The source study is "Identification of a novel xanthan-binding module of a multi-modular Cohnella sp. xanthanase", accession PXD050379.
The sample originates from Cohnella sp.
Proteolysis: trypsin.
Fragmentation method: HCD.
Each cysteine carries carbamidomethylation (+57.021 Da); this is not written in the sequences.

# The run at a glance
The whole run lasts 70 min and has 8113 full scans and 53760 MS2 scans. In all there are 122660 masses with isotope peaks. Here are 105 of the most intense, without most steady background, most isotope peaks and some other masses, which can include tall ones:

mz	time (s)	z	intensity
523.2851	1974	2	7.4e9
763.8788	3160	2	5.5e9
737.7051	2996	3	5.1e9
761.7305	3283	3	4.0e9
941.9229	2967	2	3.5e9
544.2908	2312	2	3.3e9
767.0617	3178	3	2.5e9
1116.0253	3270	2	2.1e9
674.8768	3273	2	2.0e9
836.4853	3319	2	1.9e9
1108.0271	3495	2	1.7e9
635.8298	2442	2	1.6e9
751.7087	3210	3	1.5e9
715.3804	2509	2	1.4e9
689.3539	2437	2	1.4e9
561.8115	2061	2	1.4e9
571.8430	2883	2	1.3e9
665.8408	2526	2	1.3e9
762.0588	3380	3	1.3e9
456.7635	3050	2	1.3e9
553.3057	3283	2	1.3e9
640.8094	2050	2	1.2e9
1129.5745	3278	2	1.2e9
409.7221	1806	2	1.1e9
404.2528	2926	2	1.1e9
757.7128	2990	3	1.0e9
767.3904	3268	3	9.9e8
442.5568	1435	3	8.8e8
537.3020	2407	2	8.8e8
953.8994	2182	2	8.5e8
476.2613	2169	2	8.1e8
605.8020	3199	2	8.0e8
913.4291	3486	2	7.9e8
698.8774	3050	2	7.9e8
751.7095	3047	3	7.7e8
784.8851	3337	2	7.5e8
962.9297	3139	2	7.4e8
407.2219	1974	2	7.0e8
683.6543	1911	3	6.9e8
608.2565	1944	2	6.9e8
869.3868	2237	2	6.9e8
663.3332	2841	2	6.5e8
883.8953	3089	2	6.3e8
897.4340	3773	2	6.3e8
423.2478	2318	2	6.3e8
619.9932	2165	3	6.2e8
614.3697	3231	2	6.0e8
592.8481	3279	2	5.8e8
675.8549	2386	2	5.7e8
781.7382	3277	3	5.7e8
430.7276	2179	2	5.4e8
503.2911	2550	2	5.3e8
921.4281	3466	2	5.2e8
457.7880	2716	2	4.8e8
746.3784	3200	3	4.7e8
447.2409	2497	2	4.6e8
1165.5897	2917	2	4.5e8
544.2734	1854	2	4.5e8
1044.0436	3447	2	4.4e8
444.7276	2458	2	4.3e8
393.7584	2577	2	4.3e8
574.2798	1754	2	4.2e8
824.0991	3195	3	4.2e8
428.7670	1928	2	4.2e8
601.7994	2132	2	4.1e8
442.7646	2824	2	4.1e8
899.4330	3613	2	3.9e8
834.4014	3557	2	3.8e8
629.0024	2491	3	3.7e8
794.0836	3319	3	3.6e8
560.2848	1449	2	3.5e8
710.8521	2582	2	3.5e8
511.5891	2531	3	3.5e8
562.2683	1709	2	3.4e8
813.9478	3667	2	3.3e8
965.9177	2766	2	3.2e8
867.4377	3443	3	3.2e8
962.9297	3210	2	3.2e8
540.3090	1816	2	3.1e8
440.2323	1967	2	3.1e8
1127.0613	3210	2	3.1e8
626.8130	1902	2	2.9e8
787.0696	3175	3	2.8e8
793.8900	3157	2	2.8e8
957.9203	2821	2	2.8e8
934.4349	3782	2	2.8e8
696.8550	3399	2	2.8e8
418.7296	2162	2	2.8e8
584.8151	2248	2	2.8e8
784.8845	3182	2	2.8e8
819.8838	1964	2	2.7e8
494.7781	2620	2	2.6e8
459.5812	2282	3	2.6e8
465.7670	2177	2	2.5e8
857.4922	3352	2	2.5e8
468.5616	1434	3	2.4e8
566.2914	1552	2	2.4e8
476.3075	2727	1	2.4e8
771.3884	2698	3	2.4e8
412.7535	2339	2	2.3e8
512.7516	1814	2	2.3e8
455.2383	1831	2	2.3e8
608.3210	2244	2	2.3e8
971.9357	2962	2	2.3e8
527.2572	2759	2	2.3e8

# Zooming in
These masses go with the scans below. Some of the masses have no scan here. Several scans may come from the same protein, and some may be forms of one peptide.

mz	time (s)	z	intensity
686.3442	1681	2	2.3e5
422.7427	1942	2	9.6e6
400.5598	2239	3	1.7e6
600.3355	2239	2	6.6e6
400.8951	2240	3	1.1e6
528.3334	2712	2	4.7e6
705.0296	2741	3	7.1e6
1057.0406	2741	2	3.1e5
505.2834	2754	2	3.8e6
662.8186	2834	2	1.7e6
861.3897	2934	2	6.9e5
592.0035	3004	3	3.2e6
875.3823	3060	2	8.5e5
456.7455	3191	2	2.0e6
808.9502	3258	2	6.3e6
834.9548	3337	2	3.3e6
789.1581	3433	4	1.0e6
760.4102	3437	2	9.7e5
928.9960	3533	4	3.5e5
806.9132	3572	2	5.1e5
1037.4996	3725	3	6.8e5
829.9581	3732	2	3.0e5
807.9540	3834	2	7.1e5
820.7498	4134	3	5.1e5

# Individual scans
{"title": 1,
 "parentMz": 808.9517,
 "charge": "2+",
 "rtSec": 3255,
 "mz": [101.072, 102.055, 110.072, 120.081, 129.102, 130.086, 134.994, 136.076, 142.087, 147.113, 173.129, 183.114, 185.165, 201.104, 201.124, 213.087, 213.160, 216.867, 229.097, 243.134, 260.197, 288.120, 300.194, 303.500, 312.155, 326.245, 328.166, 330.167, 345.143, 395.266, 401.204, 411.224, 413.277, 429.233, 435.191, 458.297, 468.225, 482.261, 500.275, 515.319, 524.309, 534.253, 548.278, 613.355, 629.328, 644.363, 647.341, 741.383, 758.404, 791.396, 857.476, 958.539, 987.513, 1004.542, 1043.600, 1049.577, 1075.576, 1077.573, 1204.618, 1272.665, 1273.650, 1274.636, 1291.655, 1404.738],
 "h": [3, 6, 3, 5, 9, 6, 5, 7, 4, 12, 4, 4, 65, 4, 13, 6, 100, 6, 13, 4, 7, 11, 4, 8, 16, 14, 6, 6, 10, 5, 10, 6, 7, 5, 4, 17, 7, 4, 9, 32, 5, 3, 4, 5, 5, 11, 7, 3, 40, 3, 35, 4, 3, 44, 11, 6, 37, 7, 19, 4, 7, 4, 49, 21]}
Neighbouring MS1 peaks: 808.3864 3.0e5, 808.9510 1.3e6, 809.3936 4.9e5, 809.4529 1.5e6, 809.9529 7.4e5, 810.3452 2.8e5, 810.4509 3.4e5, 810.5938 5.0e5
Fragment annotation: 102.06 -> imm E; 120.08 -> imm F; 129.10 -> y1-H2O; 130.09 -> y1-NH3; 147.11 -> y1; 173.13 -> IS-CO internal; 183.11 -> IS-H2O internal; 185.17 -> a2; 201.12 -> IS internal; 213.16 -> b2; 260.20 -> y2; 288.12 -> SEA internal; 300.19 -> VIS internal; 312.16 -> ISE-H2O internal; 326.25 -> b3; 330.17 -> ISE internal; 395.27 -> b4-H2O; 401.20 -> ISEA internal; 413.28 -> b4; 429.23 -> VISE internal; 435.19 -> SEAF internal; 458.30 -> y4; 515.32 -> y5; 524.31 -> b5-H2O; 613.36 -> b6; 644.36 -> y6; 741.38 -> y7-NH3; 758.40 -> y7; 857.48 -> y8; 987.51 -> y9-NH3; 1004.54 -> y9; 1075.58 -> y10; 1204.62 -> y11; 1273.65 -> y12-H2O; 1274.64 -> y12-NH3; 1291.66 -> y12; 1404.74 -> y13
ID: LVISEAFVNEGPTLK [high, 99%]

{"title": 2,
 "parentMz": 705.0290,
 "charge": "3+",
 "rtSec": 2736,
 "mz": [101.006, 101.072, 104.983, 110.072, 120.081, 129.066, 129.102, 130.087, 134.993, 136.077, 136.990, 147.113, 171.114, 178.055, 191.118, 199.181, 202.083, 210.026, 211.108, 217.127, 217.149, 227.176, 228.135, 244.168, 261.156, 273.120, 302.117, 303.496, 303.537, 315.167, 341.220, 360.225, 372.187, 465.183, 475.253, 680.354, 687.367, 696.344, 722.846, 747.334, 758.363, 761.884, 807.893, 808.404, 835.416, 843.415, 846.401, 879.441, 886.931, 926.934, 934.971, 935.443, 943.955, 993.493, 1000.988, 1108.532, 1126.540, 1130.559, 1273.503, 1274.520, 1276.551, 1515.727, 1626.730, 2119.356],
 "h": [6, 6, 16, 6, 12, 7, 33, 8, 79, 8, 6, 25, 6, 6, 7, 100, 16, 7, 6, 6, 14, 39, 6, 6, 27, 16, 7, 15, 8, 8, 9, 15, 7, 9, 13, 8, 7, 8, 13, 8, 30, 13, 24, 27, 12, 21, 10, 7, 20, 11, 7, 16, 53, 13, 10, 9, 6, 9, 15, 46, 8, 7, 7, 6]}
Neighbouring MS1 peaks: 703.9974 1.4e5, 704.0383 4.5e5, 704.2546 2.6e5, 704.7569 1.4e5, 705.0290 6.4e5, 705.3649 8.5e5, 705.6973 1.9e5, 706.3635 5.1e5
Fragment annotation: 101.07 -> imm Q; 110.07 -> imm H; 129.10 -> y1-H2O; 130.09 -> y1-NH3; 136.08 -> imm Y; 147.11 -> y1; 171.11 -> AV internal; 199.18 -> a2; 202.08 -> NS internal; 227.18 -> b2; 228.14 -> LN internal; 261.16 -> y2; 273.12 -> NSA internal; 315.17 -> LNS internal; 341.22 -> b3; 360.23 -> y3; 372.19 -> NSAV internal; 475.25 -> y4; 722.85 -> y12 2+; 758.36 -> y13 2+; 807.89 -> y14 2+; 843.42 -> y15 2+; 886.93 -> y16 2+; 935.44 -> y17-NH3 2+; 943.96 -> y17 2+; 993.49 -> y8; 1130.56 -> y9; 1515.73 -> y13
ID: LLNSAVANAEHNYQLDVNK [high, 99%]

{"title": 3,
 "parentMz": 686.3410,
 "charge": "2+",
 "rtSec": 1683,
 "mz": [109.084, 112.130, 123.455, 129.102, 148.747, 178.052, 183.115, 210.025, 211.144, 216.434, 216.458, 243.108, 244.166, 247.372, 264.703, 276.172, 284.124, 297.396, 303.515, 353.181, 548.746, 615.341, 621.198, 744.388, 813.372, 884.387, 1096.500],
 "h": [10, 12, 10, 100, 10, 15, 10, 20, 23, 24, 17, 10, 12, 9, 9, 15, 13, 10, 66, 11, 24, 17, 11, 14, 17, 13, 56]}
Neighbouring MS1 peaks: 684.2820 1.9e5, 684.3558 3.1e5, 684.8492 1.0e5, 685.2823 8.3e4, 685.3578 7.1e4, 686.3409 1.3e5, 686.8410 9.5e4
Fragment annotation: none
ID: no reliable match

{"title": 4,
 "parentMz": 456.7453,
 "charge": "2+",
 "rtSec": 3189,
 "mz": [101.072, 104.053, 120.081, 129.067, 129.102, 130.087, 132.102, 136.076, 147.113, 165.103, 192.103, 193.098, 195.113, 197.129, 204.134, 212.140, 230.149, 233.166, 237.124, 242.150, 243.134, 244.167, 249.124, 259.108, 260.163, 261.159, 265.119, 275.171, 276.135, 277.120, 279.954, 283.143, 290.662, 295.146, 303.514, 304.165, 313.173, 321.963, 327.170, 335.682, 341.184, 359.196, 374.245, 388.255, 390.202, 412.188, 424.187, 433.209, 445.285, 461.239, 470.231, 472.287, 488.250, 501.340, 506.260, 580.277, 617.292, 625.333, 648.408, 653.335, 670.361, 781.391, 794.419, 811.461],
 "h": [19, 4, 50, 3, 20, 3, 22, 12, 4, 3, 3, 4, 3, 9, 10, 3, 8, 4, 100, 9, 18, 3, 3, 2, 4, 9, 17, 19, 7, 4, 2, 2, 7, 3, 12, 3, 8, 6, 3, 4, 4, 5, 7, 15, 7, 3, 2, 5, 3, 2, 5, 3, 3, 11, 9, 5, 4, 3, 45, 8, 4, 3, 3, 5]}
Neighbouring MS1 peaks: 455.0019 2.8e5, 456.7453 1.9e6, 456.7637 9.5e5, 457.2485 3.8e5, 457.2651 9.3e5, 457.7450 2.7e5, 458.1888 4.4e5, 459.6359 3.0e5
Fragment annotation: 101.07 -> imm Q; 120.08 -> imm F; 132.10 -> y1; 212.14 -> b2-H2O; 230.15 -> b2; 242.15 -> y2-H2O; 243.13 -> y2-NH3; 260.16 -> y2; 327.17 -> b5 2+; 341.18 -> b3-H2O; 359.20 -> b3; 390.20 -> y3-NH3; 424.19 -> EFF internal; 488.25 -> b4-H2O; 506.26 -> b4; 625.33 -> a5; 653.34 -> b5; 781.39 -> b6; 794.42 -> y6-NH3
ID: TKEFFQL [fairly high, 95%]

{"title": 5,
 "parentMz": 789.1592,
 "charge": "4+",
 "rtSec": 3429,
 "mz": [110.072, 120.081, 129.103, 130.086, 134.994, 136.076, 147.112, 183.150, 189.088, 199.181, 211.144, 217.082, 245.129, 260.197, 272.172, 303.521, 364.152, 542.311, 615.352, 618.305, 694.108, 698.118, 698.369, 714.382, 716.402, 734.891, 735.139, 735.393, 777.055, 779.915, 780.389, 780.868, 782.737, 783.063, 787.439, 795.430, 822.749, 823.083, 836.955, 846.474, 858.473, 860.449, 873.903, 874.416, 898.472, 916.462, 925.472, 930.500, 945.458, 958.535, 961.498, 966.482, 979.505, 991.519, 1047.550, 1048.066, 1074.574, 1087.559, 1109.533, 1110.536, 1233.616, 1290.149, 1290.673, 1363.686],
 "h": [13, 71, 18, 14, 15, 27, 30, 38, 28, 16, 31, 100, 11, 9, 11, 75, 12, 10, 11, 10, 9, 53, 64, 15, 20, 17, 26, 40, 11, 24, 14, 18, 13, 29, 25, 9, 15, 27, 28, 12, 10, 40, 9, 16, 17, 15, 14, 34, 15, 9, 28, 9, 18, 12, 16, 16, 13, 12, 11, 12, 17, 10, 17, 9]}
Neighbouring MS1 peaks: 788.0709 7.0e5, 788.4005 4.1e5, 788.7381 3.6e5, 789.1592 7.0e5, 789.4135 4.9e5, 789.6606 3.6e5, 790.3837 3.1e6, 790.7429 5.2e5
Fragment annotation: 110.07 -> imm H; 120.08 -> imm F; 136.08 -> imm Y; 183.15 -> PI-CO internal; 189.09 -> a2; 211.14 -> PI internal; 217.08 -> b2; 245.13 -> FP internal; 272.17 -> y2; 364.15 -> b3; 615.35 -> y5; 698.12 -> y25 4+; 698.37 -> y25 4+ 13C; 716.40 -> y6; 779.92 -> y14-NH3 2+; 780.39 -> b14-H2O 2+; 780.87 -> b14-NH3 2+; 787.44 -> y7; 822.75 -> y22 3+; 823.08 -> y22 3+ 13C; 836.96 -> y15 2+; 858.47 -> y8; 860.45 -> y23 3+; 925.47 -> y17-NH3 2+; 930.50 -> y25 3+; 979.51 -> y26 3+; 1047.55 -> y19 2+; 1087.56 -> y10; 1233.62 -> y22 2+; 1290.15 -> y23 2+; 1363.69 -> y12
ID: SEFPILDQEINGHPLVYLDNAATSQKPR via the M+1 peak [fairly high, 90%]

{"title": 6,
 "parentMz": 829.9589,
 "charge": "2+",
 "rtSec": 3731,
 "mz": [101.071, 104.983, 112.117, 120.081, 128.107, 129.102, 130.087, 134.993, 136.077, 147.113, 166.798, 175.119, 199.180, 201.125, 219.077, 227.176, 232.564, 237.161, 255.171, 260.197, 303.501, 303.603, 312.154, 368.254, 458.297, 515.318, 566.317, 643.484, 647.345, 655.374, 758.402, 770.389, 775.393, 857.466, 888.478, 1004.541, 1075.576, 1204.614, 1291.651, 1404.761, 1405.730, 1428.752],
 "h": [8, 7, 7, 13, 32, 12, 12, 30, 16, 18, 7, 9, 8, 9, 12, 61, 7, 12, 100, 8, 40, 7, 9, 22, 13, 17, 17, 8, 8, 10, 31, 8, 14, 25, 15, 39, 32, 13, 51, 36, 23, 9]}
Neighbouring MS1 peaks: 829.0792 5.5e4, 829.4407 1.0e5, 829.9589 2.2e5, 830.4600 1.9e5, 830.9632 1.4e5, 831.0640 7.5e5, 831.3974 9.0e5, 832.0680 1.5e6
Relative to scan 1, the neutral mass is about 42.01 Da heavier. Recurring here: that scan's y4, y5, y7, y8, y9, y10, y11 and y12. Moved by the same mass: that scan's b2 to 255.17, b3 to 368.25, b6 to 655.37.
Fragment annotation: 120.08 -> imm F; 128.11 -> a1; 129.10 -> y1-H2O; 130.09 -> y1-NH3; 147.11 -> y1; 201.13 -> IS internal; 227.18 -> a2; 237.16 -> b2-H2O; 255.17 -> b2; 260.20 -> y2; 368.25 -> b3; 458.30 -> y4; 515.32 -> y5; 566.32 -> b5-H2O; 655.37 -> b6; 758.40 -> y7; 857.47 -> y8; 1004.54 -> y9; 1075.58 -> y10; 1204.61 -> y11; 1291.65 -> y12
ID: [+42.0106]-LVISEAFVNEGPTLK [fairly high, 85%]

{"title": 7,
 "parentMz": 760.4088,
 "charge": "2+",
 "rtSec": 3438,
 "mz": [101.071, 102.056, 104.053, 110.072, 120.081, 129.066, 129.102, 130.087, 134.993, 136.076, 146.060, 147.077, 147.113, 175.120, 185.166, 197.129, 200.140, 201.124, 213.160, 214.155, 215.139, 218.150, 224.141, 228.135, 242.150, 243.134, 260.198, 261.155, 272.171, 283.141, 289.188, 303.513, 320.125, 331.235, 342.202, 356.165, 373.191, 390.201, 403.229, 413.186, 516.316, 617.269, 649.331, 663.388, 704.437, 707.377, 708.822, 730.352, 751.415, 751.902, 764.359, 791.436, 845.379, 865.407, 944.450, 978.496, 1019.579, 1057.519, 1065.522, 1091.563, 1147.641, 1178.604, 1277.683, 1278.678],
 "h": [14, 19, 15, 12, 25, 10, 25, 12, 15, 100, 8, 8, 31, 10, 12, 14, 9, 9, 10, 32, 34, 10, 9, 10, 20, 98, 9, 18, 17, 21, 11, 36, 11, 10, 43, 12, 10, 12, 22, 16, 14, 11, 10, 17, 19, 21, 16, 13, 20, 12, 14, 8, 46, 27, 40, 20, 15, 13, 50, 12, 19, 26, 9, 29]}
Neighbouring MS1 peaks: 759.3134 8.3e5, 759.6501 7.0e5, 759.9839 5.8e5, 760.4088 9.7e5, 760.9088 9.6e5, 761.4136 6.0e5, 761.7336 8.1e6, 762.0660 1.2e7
Fragment annotation: 101.07 -> a1; 104.05 -> imm M; 129.10 -> y1-H2O; 130.09 -> y1-NH3; 136.08 -> imm Y; 147.11 -> y1; 214.16 -> a2; 224.14 -> b2-H2O; 242.15 -> b2; 260.20 -> y2; 331.24 -> y3; 356.17 -> b3-NH3; 373.19 -> b3; 413.19 -> b4-NH3; 704.44 -> y6; 751.42 -> p-H2O 2+; 751.90 -> p-NH3 2+; 1019.58 -> y9; 1147.64 -> y11; 1278.68 -> y12
ID: QLMGASDLPYIALK [fairly high, 90%]

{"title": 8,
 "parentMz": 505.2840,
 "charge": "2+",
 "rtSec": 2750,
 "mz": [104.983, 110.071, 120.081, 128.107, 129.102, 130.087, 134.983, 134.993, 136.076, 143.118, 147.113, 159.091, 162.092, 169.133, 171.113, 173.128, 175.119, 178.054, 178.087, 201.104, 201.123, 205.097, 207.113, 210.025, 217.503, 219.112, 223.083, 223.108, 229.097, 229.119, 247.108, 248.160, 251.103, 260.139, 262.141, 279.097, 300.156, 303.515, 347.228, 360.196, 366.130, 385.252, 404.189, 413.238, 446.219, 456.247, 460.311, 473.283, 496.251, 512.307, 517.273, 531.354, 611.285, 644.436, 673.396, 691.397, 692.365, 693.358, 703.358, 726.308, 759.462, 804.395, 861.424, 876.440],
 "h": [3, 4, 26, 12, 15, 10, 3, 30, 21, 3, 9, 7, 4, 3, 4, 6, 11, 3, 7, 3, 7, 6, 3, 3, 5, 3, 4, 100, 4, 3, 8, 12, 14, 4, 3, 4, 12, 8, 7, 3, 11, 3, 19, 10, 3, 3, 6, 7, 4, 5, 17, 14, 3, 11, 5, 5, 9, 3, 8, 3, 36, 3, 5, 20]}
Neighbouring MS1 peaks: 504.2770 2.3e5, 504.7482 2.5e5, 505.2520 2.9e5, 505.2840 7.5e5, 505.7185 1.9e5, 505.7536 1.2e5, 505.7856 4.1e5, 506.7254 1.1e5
Fragment annotation: 129.10 -> y1-H2O; 130.09 -> y1-NH3; 136.08 -> imm Y; 147.11 -> y1; 173.13 -> VT-CO internal; 201.12 -> VT internal; 223.11 -> a2; 229.12 -> DI internal; 248.16 -> y2; 251.10 -> b2; 279.10 -> YD internal; 300.16 -> DIA internal; 347.23 -> y3; 366.13 -> b3; 413.24 -> DIAL internal; 460.31 -> y4; 531.35 -> y5; 644.44 -> y6; 759.46 -> y7
ID: SYDIALVTK [high, 99%]
Likely interfering peptide: FGTWIGGDR, charge 2, m/z 504.75; its peaks: 175.12 -> y1; 205.10 -> b2; 404.19 -> y4; 517.27 -> y5; 703.36 -> y6; 804.40 -> y7; 861.42 -> y8

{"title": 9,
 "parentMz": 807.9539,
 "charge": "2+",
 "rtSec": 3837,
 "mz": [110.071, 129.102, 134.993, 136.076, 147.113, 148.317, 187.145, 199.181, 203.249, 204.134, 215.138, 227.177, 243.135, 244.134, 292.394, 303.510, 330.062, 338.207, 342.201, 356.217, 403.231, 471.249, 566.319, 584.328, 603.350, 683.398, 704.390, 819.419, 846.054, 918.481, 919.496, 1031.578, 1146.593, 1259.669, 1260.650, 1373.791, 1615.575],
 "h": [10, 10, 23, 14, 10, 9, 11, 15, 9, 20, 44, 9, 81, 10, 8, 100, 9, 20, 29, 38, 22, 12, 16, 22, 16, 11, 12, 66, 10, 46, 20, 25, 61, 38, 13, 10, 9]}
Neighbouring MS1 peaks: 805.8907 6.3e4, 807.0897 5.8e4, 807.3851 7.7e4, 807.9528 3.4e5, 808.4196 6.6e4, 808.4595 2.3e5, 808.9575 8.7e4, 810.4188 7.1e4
Fragment annotation: 129.10 -> y1-H2O; 147.11 -> y1; 199.18 -> LL-CO internal; 204.13 -> y2; 215.14 -> a2; 227.18 -> LL internal; 243.14 -> b2; 338.21 -> b3-H2O; 342.20 -> LLD internal; 356.22 -> b3; 403.23 -> y4; 566.32 -> b5-H2O; 584.33 -> b5; 603.35 -> y6; 704.39 -> y7; 819.42 -> y8; 918.48 -> y9; 1031.58 -> y10; 1146.59 -> y11; 1259.67 -> y12
ID: ELLLDLVDTSLAQGK [high, 99%]

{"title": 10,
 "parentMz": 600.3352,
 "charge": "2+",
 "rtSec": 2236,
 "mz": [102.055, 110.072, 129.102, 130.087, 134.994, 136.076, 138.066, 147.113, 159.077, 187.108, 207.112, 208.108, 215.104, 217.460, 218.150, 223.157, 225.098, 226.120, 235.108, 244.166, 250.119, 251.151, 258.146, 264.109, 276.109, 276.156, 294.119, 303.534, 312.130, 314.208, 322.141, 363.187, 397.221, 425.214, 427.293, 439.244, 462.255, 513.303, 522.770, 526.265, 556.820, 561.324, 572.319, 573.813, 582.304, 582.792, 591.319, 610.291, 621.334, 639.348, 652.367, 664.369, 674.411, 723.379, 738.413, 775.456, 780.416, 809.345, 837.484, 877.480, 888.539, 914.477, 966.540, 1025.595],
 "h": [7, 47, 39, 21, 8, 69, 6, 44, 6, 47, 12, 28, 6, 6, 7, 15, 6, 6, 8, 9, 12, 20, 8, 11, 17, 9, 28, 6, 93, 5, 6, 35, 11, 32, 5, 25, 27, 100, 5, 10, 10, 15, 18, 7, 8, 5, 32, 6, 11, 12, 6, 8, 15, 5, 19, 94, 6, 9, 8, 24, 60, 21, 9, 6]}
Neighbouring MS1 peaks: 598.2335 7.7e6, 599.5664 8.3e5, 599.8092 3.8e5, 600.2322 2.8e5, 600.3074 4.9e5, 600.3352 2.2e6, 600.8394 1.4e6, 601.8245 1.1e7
Fragment annotation: 102.06 -> imm E; 110.07 -> imm H; 129.10 -> y1-H2O; 130.09 -> y1-NH3; 147.11 -> y1; 187.11 -> VS internal; 223.16 -> HI-CO internal; 225.10 -> SH internal; 251.15 -> HI internal; 258.15 -> y2-H2O; 276.16 -> y2; 294.12 -> b3-H2O; 312.13 -> b3; 314.21 -> TLV internal; 363.19 -> y3; 397.22 -> a4; 425.21 -> b4; 427.29 -> ITLV internal; 462.26 -> y4; 513.30 -> y9 2+; 526.27 -> b5; 556.82 -> y10 2+; 561.32 -> y5; 621.33 -> b6-H2O; 639.35 -> b6; 674.41 -> y6; 738.41 -> b7; 775.46 -> y7; 837.48 -> b8; 888.54 -> y8; 1025.60 -> y9
ID: SSHITLVVSEK [high, 99%]

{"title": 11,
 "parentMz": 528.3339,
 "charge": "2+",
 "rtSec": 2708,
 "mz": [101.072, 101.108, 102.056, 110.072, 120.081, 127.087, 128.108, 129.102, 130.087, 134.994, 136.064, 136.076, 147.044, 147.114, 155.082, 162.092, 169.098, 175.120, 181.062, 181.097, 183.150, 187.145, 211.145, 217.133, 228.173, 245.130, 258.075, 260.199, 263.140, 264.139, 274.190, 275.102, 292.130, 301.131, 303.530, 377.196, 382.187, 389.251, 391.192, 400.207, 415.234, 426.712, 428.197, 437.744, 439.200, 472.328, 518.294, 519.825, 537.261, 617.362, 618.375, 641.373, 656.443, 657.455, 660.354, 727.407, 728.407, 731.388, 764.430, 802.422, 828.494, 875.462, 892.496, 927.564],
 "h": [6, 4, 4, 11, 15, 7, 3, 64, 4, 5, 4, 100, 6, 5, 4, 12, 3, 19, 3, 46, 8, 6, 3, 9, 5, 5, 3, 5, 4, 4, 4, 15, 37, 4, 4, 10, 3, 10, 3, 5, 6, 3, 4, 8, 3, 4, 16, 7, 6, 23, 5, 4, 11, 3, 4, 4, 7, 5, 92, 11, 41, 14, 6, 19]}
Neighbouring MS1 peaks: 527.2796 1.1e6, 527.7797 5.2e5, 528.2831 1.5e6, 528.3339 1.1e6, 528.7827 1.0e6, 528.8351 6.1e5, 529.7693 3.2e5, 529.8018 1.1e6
Fragment annotation: 101.11 -> a1; 175.12 -> y1; 211.15 -> b2-NH3; 228.17 -> b2; 472.33 -> y4; 519.83 -> p-NH3 2+; 656.44 -> y6; 828.49 -> y8; 927.56 -> y9
ID: KVGDAIAILR [fairly high, 90%]

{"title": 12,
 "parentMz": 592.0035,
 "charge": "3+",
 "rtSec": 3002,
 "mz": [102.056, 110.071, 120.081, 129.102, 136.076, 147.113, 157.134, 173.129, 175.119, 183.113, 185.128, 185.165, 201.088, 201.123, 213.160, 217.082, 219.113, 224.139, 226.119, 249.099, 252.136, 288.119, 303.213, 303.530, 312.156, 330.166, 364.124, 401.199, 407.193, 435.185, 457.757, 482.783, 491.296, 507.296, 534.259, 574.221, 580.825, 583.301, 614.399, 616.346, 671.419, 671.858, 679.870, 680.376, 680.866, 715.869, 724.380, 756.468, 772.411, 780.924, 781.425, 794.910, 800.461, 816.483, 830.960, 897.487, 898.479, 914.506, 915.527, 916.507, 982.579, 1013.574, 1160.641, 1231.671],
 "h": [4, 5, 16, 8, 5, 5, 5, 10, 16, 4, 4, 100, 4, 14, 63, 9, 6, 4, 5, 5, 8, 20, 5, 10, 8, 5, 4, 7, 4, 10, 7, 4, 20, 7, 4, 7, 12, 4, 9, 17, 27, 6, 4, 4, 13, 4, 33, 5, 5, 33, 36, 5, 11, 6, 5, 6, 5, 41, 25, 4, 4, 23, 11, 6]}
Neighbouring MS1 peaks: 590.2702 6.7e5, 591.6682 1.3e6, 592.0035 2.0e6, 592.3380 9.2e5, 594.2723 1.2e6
Fragment annotation: 102.06 -> imm E; 120.08 -> imm F; 173.13 -> IS-CO internal; 175.12 -> y1; 183.11 -> IS-H2O internal; 185.17 -> a2; 201.09 -> EA internal; 201.12 -> IS internal; 213.16 -> b2; 217.08 -> SE internal; 219.11 -> AF internal; 288.12 -> SEA internal; 303.21 -> y2; 312.16 -> ISE-H2O internal; 330.17 -> ISE internal; 435.19 -> SEAF internal; 457.76 -> y8 2+; 507.30 -> y9 2+; 580.83 -> y10 2+; 614.40 -> y5; 616.35 -> y11 2+; 671.42 -> y6; 671.86 -> y12-H2O 2+; 680.87 -> y12 2+; 715.87 -> y13-NH3 2+; 724.38 -> y13 2+; 772.41 -> y14-NH3 2+; 780.92 -> y14 2+; 781.43 -> y14 2+ 13C; 800.46 -> y7; 897.49 -> y8-NH3; 914.51 -> y8; 1013.57 -> y9; 1160.64 -> y10; 1231.67 -> y11
ID: LVISEAFVNEGPTLKR via the M+1 peak [high, 99%]

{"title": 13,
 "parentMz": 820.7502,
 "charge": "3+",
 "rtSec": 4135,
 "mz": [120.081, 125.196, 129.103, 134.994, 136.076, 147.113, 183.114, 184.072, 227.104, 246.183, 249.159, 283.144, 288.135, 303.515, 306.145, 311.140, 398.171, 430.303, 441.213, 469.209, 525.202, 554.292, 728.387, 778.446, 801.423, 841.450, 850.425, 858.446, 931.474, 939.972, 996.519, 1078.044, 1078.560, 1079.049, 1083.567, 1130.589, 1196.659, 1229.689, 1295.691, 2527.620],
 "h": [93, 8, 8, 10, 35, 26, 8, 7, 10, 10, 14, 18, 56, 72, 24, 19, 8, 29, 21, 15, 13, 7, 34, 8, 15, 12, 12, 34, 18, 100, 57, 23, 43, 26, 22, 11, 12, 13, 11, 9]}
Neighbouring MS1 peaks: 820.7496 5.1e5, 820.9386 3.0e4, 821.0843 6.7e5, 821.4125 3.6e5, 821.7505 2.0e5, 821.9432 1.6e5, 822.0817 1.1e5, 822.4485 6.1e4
Fragment annotation: 120.08 -> imm F; 129.10 -> y1-H2O; 136.08 -> imm Y; 147.11 -> y1; 246.18 -> y2; 283.14 -> FY-CO internal; 288.14 -> b3-H2O; 306.15 -> b3; 311.14 -> FY internal; 398.17 -> SFY internal; 430.30 -> y4; 441.21 -> a4; 469.21 -> b4; 801.42 -> y14 2+; 858.45 -> y15 2+; 939.97 -> y16 2+; 996.52 -> y17 2+; 1078.04 -> y18 2+
ID: ASFYLYNTEEDVDRLVDALVK [fairly high, 90%]

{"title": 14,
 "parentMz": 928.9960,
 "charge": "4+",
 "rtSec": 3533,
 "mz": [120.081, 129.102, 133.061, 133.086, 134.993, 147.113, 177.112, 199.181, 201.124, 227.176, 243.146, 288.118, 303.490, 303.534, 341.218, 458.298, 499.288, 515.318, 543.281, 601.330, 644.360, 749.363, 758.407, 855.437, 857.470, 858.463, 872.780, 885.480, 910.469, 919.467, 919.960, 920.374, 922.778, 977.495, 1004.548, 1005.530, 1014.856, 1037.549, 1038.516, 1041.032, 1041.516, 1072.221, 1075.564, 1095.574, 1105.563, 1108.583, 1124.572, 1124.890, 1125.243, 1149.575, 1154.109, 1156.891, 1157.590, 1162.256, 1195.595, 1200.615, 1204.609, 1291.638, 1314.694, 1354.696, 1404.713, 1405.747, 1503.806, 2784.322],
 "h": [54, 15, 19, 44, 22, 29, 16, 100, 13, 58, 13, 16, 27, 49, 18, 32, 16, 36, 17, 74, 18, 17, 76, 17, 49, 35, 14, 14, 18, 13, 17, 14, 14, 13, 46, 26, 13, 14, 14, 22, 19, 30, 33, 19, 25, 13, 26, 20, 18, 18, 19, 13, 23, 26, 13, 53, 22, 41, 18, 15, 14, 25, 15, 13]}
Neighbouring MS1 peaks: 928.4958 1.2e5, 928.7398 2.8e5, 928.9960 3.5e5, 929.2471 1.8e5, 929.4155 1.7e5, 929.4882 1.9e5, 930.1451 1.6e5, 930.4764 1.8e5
Fragment annotation: 120.08 -> imm F; 129.10 -> y1-H2O; 147.11 -> y1; 199.18 -> a2; 201.12 -> IS internal; 227.18 -> b2; 243.15 -> NK internal; 288.12 -> SEA internal; 341.22 -> b3; 458.30 -> y4; 499.29 -> b5; 515.32 -> y5; 644.36 -> y6; 758.41 -> y7; 857.47 -> y8; 1004.55 -> y9; 1014.86 -> y27 3+; 1075.56 -> y10; 1095.57 -> b20-H2O 2+; 1154.11 -> b21 2+; 1162.26 -> y32 3+; 1204.61 -> y11; 1291.64 -> y12; 1503.81 -> y14
ID: LLNSAVANAEHNYQLDVNKLVISEAFVNEGPTLK via the M+2 peak [fairly high, 90%] / LLNSAVANAEHNYQLDVN[+0.9840]KLVISEAFVNEGPTLK via the M+1 peak [very low, 5%]
The 1 Da shift has two readings: isotope or deamidation.

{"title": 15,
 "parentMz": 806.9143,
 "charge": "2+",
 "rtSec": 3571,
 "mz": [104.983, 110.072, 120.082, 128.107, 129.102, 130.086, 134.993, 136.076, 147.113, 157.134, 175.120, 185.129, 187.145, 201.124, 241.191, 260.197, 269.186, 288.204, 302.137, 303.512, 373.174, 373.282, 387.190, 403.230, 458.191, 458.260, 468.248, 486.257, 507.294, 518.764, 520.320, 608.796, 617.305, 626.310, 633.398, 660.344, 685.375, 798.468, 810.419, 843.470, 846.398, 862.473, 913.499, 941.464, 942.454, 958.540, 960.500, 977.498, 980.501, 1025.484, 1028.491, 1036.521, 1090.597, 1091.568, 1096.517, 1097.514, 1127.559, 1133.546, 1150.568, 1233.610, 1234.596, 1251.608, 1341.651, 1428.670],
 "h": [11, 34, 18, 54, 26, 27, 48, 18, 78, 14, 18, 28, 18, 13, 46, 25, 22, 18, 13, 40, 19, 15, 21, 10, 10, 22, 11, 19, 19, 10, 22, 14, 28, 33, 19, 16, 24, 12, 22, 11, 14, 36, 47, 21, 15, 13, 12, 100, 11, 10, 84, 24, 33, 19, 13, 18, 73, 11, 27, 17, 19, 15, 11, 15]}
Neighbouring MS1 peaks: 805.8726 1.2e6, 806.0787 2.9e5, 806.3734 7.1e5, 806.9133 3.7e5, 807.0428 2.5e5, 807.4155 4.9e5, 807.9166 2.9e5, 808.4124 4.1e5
Fragment annotation: 136.08 -> imm Y; 157.13 -> a2; 175.12 -> y1; 185.13 -> b2; 288.20 -> y2; 302.14 -> SDV internal; 373.17 -> ASDV internal; 387.19 -> b4; 458.26 -> a5; 468.25 -> b5-H2O; 486.26 -> b5; 810.42 -> y6; 941.46 -> y7; 1028.49 -> y8; 1127.56 -> y9; 1341.65 -> y11; 1428.67 -> y12
ID: LASDVVSMEMYVLR [fairly high, 90%]

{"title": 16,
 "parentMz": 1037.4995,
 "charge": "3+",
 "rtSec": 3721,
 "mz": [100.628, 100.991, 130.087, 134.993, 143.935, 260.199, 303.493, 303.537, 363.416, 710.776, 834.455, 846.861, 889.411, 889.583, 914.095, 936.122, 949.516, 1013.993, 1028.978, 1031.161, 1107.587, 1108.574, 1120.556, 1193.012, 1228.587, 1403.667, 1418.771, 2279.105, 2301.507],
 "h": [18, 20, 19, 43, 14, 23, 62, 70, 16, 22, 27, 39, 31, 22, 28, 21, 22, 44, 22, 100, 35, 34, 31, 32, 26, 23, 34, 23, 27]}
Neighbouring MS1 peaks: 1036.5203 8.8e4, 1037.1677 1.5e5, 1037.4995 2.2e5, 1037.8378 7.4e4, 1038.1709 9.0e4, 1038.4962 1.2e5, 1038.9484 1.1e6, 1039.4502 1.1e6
Fragment annotation: none
ID: no peptide assigned

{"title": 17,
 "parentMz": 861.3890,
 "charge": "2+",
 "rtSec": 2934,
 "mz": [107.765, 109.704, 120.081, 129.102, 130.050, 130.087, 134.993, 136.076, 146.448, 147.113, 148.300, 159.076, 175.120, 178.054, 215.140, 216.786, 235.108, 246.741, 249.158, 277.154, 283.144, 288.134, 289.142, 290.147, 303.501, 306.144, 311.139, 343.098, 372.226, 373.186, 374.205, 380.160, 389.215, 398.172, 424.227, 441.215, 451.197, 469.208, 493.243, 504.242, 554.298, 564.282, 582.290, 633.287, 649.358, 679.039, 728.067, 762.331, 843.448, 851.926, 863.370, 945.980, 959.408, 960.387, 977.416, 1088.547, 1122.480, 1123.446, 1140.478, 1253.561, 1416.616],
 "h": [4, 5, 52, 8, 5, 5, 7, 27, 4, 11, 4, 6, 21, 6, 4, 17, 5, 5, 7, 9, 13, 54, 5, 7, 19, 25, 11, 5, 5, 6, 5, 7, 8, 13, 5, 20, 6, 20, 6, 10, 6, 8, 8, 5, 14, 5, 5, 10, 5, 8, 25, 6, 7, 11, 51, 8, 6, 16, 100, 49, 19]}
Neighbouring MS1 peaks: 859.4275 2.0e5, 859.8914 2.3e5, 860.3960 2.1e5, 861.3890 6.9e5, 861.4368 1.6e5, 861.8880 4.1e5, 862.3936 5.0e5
Fragment annotation: 120.08 -> imm F; 136.08 -> imm Y; 159.08 -> b2; 175.12 -> y1; 235.11 -> SF internal; 249.16 -> YL-CO internal; 277.15 -> YL internal; 283.14 -> FY-CO internal; 288.13 -> b3-H2O; 290.15 -> y2; 306.14 -> b3; 311.14 -> FY internal; 380.16 -> SFY-H2O internal; 389.22 -> y3; 398.17 -> SFY internal; 441.22 -> a4; 451.20 -> b4-H2O; 469.21 -> b4; 504.24 -> y4; 554.30 -> a5; 564.28 -> b5-H2O; 582.29 -> b5; 633.29 -> y5; 762.33 -> y6; 863.37 -> y7; 959.41 -> y8-H2O; 960.39 -> y8-NH3; 977.42 -> y8; 1122.48 -> y9-H2O; 1123.45 -> y9-NH3; 1140.48 -> y9; 1253.56 -> y10; 1416.62 -> y11
ID: ASFYLYNTEEDVDR [high, 99%]

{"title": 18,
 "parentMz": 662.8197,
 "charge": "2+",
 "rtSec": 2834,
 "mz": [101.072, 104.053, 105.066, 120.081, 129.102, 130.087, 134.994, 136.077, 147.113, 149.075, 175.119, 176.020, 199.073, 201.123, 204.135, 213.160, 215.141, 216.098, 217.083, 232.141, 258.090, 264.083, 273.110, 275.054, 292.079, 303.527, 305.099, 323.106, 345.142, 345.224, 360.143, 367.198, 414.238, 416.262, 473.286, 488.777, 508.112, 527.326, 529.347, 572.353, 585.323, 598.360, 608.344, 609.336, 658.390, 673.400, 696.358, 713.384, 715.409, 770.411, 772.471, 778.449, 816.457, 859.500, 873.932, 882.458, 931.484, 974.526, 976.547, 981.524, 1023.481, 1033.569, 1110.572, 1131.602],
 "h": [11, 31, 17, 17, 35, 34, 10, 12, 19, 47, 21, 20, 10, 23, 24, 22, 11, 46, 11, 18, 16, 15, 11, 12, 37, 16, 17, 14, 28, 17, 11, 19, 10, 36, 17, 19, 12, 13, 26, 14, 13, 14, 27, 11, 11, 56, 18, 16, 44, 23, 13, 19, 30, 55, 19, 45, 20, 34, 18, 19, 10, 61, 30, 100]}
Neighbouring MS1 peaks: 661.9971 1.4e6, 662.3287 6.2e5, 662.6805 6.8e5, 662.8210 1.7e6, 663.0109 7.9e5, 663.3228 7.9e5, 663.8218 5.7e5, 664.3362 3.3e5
Fragment annotation: 104.05 -> imm M; 129.10 -> y1-H2O; 130.09 -> y1-NH3; 136.08 -> imm Y; 147.11 -> y1; 204.14 -> y2; 264.08 -> a2; 292.08 -> b2; 367.20 -> y3; 488.78 -> y10 2+; 608.34 -> y6; 778.45 -> y8; 976.55 -> y10; 1033.57 -> y11
ID: MCGPTGIGALYGK [fairly high, 90%]
Likely interfering peptide: KGDILADGPSTDTGELALGR, charge 3, m/z 662.68; its peaks: 175.12 -> y1; 232.14 -> y2; 345.22 -> y3; 414.24 -> b4; 416.26 -> y4; 529.35 -> y5; 598.36 -> b6; 658.39 -> y6; 713.38 -> b7; 715.41 -> y7; 770.41 -> b8; 816.46 -> y8; 931.48 -> y9

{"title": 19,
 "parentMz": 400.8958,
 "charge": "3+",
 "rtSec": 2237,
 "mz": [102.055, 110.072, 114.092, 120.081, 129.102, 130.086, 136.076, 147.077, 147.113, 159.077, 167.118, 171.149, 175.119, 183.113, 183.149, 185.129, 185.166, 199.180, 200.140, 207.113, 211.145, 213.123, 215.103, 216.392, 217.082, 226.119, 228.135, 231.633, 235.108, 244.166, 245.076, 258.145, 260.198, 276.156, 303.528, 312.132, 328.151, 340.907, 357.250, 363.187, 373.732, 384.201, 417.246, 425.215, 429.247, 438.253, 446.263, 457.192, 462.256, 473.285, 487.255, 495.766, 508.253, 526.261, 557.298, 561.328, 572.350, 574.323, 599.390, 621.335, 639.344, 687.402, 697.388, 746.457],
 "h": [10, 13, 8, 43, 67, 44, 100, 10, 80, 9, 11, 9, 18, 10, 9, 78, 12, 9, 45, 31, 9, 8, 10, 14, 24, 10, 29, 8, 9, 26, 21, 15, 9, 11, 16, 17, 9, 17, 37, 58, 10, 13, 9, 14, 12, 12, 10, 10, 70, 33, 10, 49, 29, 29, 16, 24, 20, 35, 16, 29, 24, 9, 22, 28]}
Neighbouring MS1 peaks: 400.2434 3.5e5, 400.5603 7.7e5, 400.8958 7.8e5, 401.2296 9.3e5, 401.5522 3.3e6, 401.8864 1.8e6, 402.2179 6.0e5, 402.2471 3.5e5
Fragment annotation: 102.06 -> imm E; 110.07 -> imm H; 129.10 -> y1-H2O; 130.09 -> y1-NH3; 147.08 -> a2; 147.11 -> y1; 231.63 -> y4 2+; 258.15 -> y2-H2O; 276.16 -> y2; 312.13 -> b3; 363.19 -> y3; 425.22 -> b4; 462.26 -> y4; 508.25 -> b5-H2O; 526.26 -> b5; 561.33 -> y5; 621.34 -> b6-H2O; 639.34 -> b6
ID: SSHITLVVSEK via the M+1 peak [high, 99%]

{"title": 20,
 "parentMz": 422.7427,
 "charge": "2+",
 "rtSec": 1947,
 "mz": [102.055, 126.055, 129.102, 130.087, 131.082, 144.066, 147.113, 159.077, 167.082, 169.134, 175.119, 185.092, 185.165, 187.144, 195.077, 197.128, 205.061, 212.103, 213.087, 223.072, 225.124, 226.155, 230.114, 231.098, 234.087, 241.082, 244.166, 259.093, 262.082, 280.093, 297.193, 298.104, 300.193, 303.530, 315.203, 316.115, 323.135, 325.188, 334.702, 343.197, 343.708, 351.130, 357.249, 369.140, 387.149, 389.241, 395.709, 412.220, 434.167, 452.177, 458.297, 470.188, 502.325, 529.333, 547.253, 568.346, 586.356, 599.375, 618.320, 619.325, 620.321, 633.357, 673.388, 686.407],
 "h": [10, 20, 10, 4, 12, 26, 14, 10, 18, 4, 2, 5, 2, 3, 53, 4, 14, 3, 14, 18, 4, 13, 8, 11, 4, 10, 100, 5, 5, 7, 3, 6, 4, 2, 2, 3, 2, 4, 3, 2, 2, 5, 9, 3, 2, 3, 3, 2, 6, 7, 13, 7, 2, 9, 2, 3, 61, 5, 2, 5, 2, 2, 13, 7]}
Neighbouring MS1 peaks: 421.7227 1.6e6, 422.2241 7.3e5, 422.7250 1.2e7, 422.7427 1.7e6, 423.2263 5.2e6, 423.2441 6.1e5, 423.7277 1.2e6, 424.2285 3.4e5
Fragment annotation: 102.06 -> imm E; 129.10 -> y1-H2O; 130.09 -> y1-NH3; 131.08 -> a2; 147.11 -> y1; 159.08 -> b2; 300.19 -> y5 2+; 334.70 -> y6-H2O 2+; 343.71 -> y6 2+; 389.24 -> y3; 502.33 -> y4; 599.38 -> y5; 686.41 -> y6
ID: SASPILEK [fairly high, 90%]

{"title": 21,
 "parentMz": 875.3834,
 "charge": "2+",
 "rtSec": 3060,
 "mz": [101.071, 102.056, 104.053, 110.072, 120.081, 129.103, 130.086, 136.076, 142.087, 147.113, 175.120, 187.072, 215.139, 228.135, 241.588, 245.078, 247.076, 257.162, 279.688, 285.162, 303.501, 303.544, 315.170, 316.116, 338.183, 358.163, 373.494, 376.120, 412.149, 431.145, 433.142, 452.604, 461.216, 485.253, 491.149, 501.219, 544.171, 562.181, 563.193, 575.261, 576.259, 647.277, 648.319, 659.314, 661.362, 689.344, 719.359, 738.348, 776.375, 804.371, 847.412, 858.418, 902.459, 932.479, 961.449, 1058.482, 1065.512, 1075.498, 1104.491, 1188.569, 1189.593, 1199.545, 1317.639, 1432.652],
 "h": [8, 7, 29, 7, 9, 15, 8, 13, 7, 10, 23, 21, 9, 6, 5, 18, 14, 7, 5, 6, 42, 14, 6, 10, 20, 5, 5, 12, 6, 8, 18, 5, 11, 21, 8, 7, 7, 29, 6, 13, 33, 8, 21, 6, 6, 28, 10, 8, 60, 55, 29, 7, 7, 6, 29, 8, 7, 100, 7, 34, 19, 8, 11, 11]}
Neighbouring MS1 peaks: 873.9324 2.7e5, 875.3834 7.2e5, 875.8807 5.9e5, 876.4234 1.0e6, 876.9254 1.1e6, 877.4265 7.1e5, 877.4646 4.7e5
Fragment annotation: 102.06 -> imm E; 104.05 -> imm M; 120.08 -> imm F; 136.08 -> imm Y; 175.12 -> y1; 187.07 -> b2; 228.14 -> IN internal; 245.08 -> DE internal; 247.08 -> DM internal; 338.18 -> y2; 358.16 -> DEI internal; 376.12 -> MDE internal; 433.14 -> b4; 485.25 -> y3; 491.15 -> DMDE internal; 544.17 -> b5-H2O; 562.18 -> b5; 648.32 -> y4; 659.31 -> y11 2+; 719.36 -> y5; 776.38 -> y6; 847.41 -> y7; 961.45 -> y8; 1058.48 -> y9-NH3; 1075.50 -> y9; 1188.57 -> y10; 1317.64 -> y11; 1432.65 -> y12
ID: ADMDEINNAGAYFYR [high, 99%]

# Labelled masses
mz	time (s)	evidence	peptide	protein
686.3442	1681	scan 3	unknown	-
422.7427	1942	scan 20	SASPILEK	rplV
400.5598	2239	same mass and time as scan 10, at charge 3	SSHITLVVSEK	rplV
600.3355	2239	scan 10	SSHITLVVSEK	rplV
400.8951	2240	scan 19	SSHITLVVSEK via the M+1 peak	rplV
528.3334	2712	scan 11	KVGDAIAILR	rplV
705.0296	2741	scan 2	LLNSAVANAEHNYQLDVNK	rplV
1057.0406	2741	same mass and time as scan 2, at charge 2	LLNSAVANAEHNYQLDVNK	rplV
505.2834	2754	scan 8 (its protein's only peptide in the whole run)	SYDIALVTK	Stress responsive alpha/beta barrel protein (A0A3D9KD18) (rests on one peptide)
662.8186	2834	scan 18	MCGPTGIGALYGK	Cysteine desulfurase (A0ABT6TD93)
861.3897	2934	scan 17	ASFYLYNTEEDVDR	Cysteine desulfurase (A0ABT6TD93)
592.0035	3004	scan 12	LVISEAFVNEGPTLKR via the M+1 peak	rplV
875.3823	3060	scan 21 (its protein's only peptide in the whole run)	ADMDEINNAGAYFYR	DUF3048 domain-containing protein (A0ABT6TMS5) (rests on one peptide)
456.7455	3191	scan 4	TKEFFQL	Cysteine desulfurase (A0ABT6TD93)
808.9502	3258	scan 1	LVISEAFVNEGPTLK	rplV
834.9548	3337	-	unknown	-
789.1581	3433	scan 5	SEFPILDQEINGHPLVYLDNAATSQKPR via the M+1 peak	Cysteine desulfurase (A0ABT6TD93)
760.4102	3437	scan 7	QLMGASDLPYIALK	glgD
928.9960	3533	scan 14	LLNSAVANAEHNYQLDVNKLVISEAFVNEGPTLK via the M+2 peak	rplV
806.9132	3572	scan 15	LASDVVSMEMYVLR	glgD
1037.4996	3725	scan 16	unknown	-
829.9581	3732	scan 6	[+42.0106]-LVISEAFVNEGPTLK	rplV
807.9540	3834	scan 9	ELLLDLVDTSLAQGK	glgD
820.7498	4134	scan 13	ASFYLYNTEEDVDRLVDALVK	Cysteine desulfurase (A0ABT6TD93)

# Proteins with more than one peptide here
- Scans 1, 2, 6, 10, 11, 12, 14, 19 and 20: 7 peptides of Large ribosomal subunit protein uL22 (rplV, A0ABT6T990, Cohnella hashimotonis). These scans cover residues 30-39, 44-86 and 102-112 of its 112 residues.
- Scans 4, 5, 13, 17 and 18: 5 peptides of Cysteine desulfurase (KB449_07410, A0ABT6TD93, Cohnella hashimotonis). These scans cover residues 8-35, 225-237 and 378-405 of its 405 residues.
- Scans 7, 9 and 15: 3 peptides of Glucose-1-phosphate adenylyltransferase subunit GlgD (glgD, A0ABT6TEQ2, Cohnella hashimotonis). These scans cover residues 183-196, 198-212 and 353-366 of its 370 residues.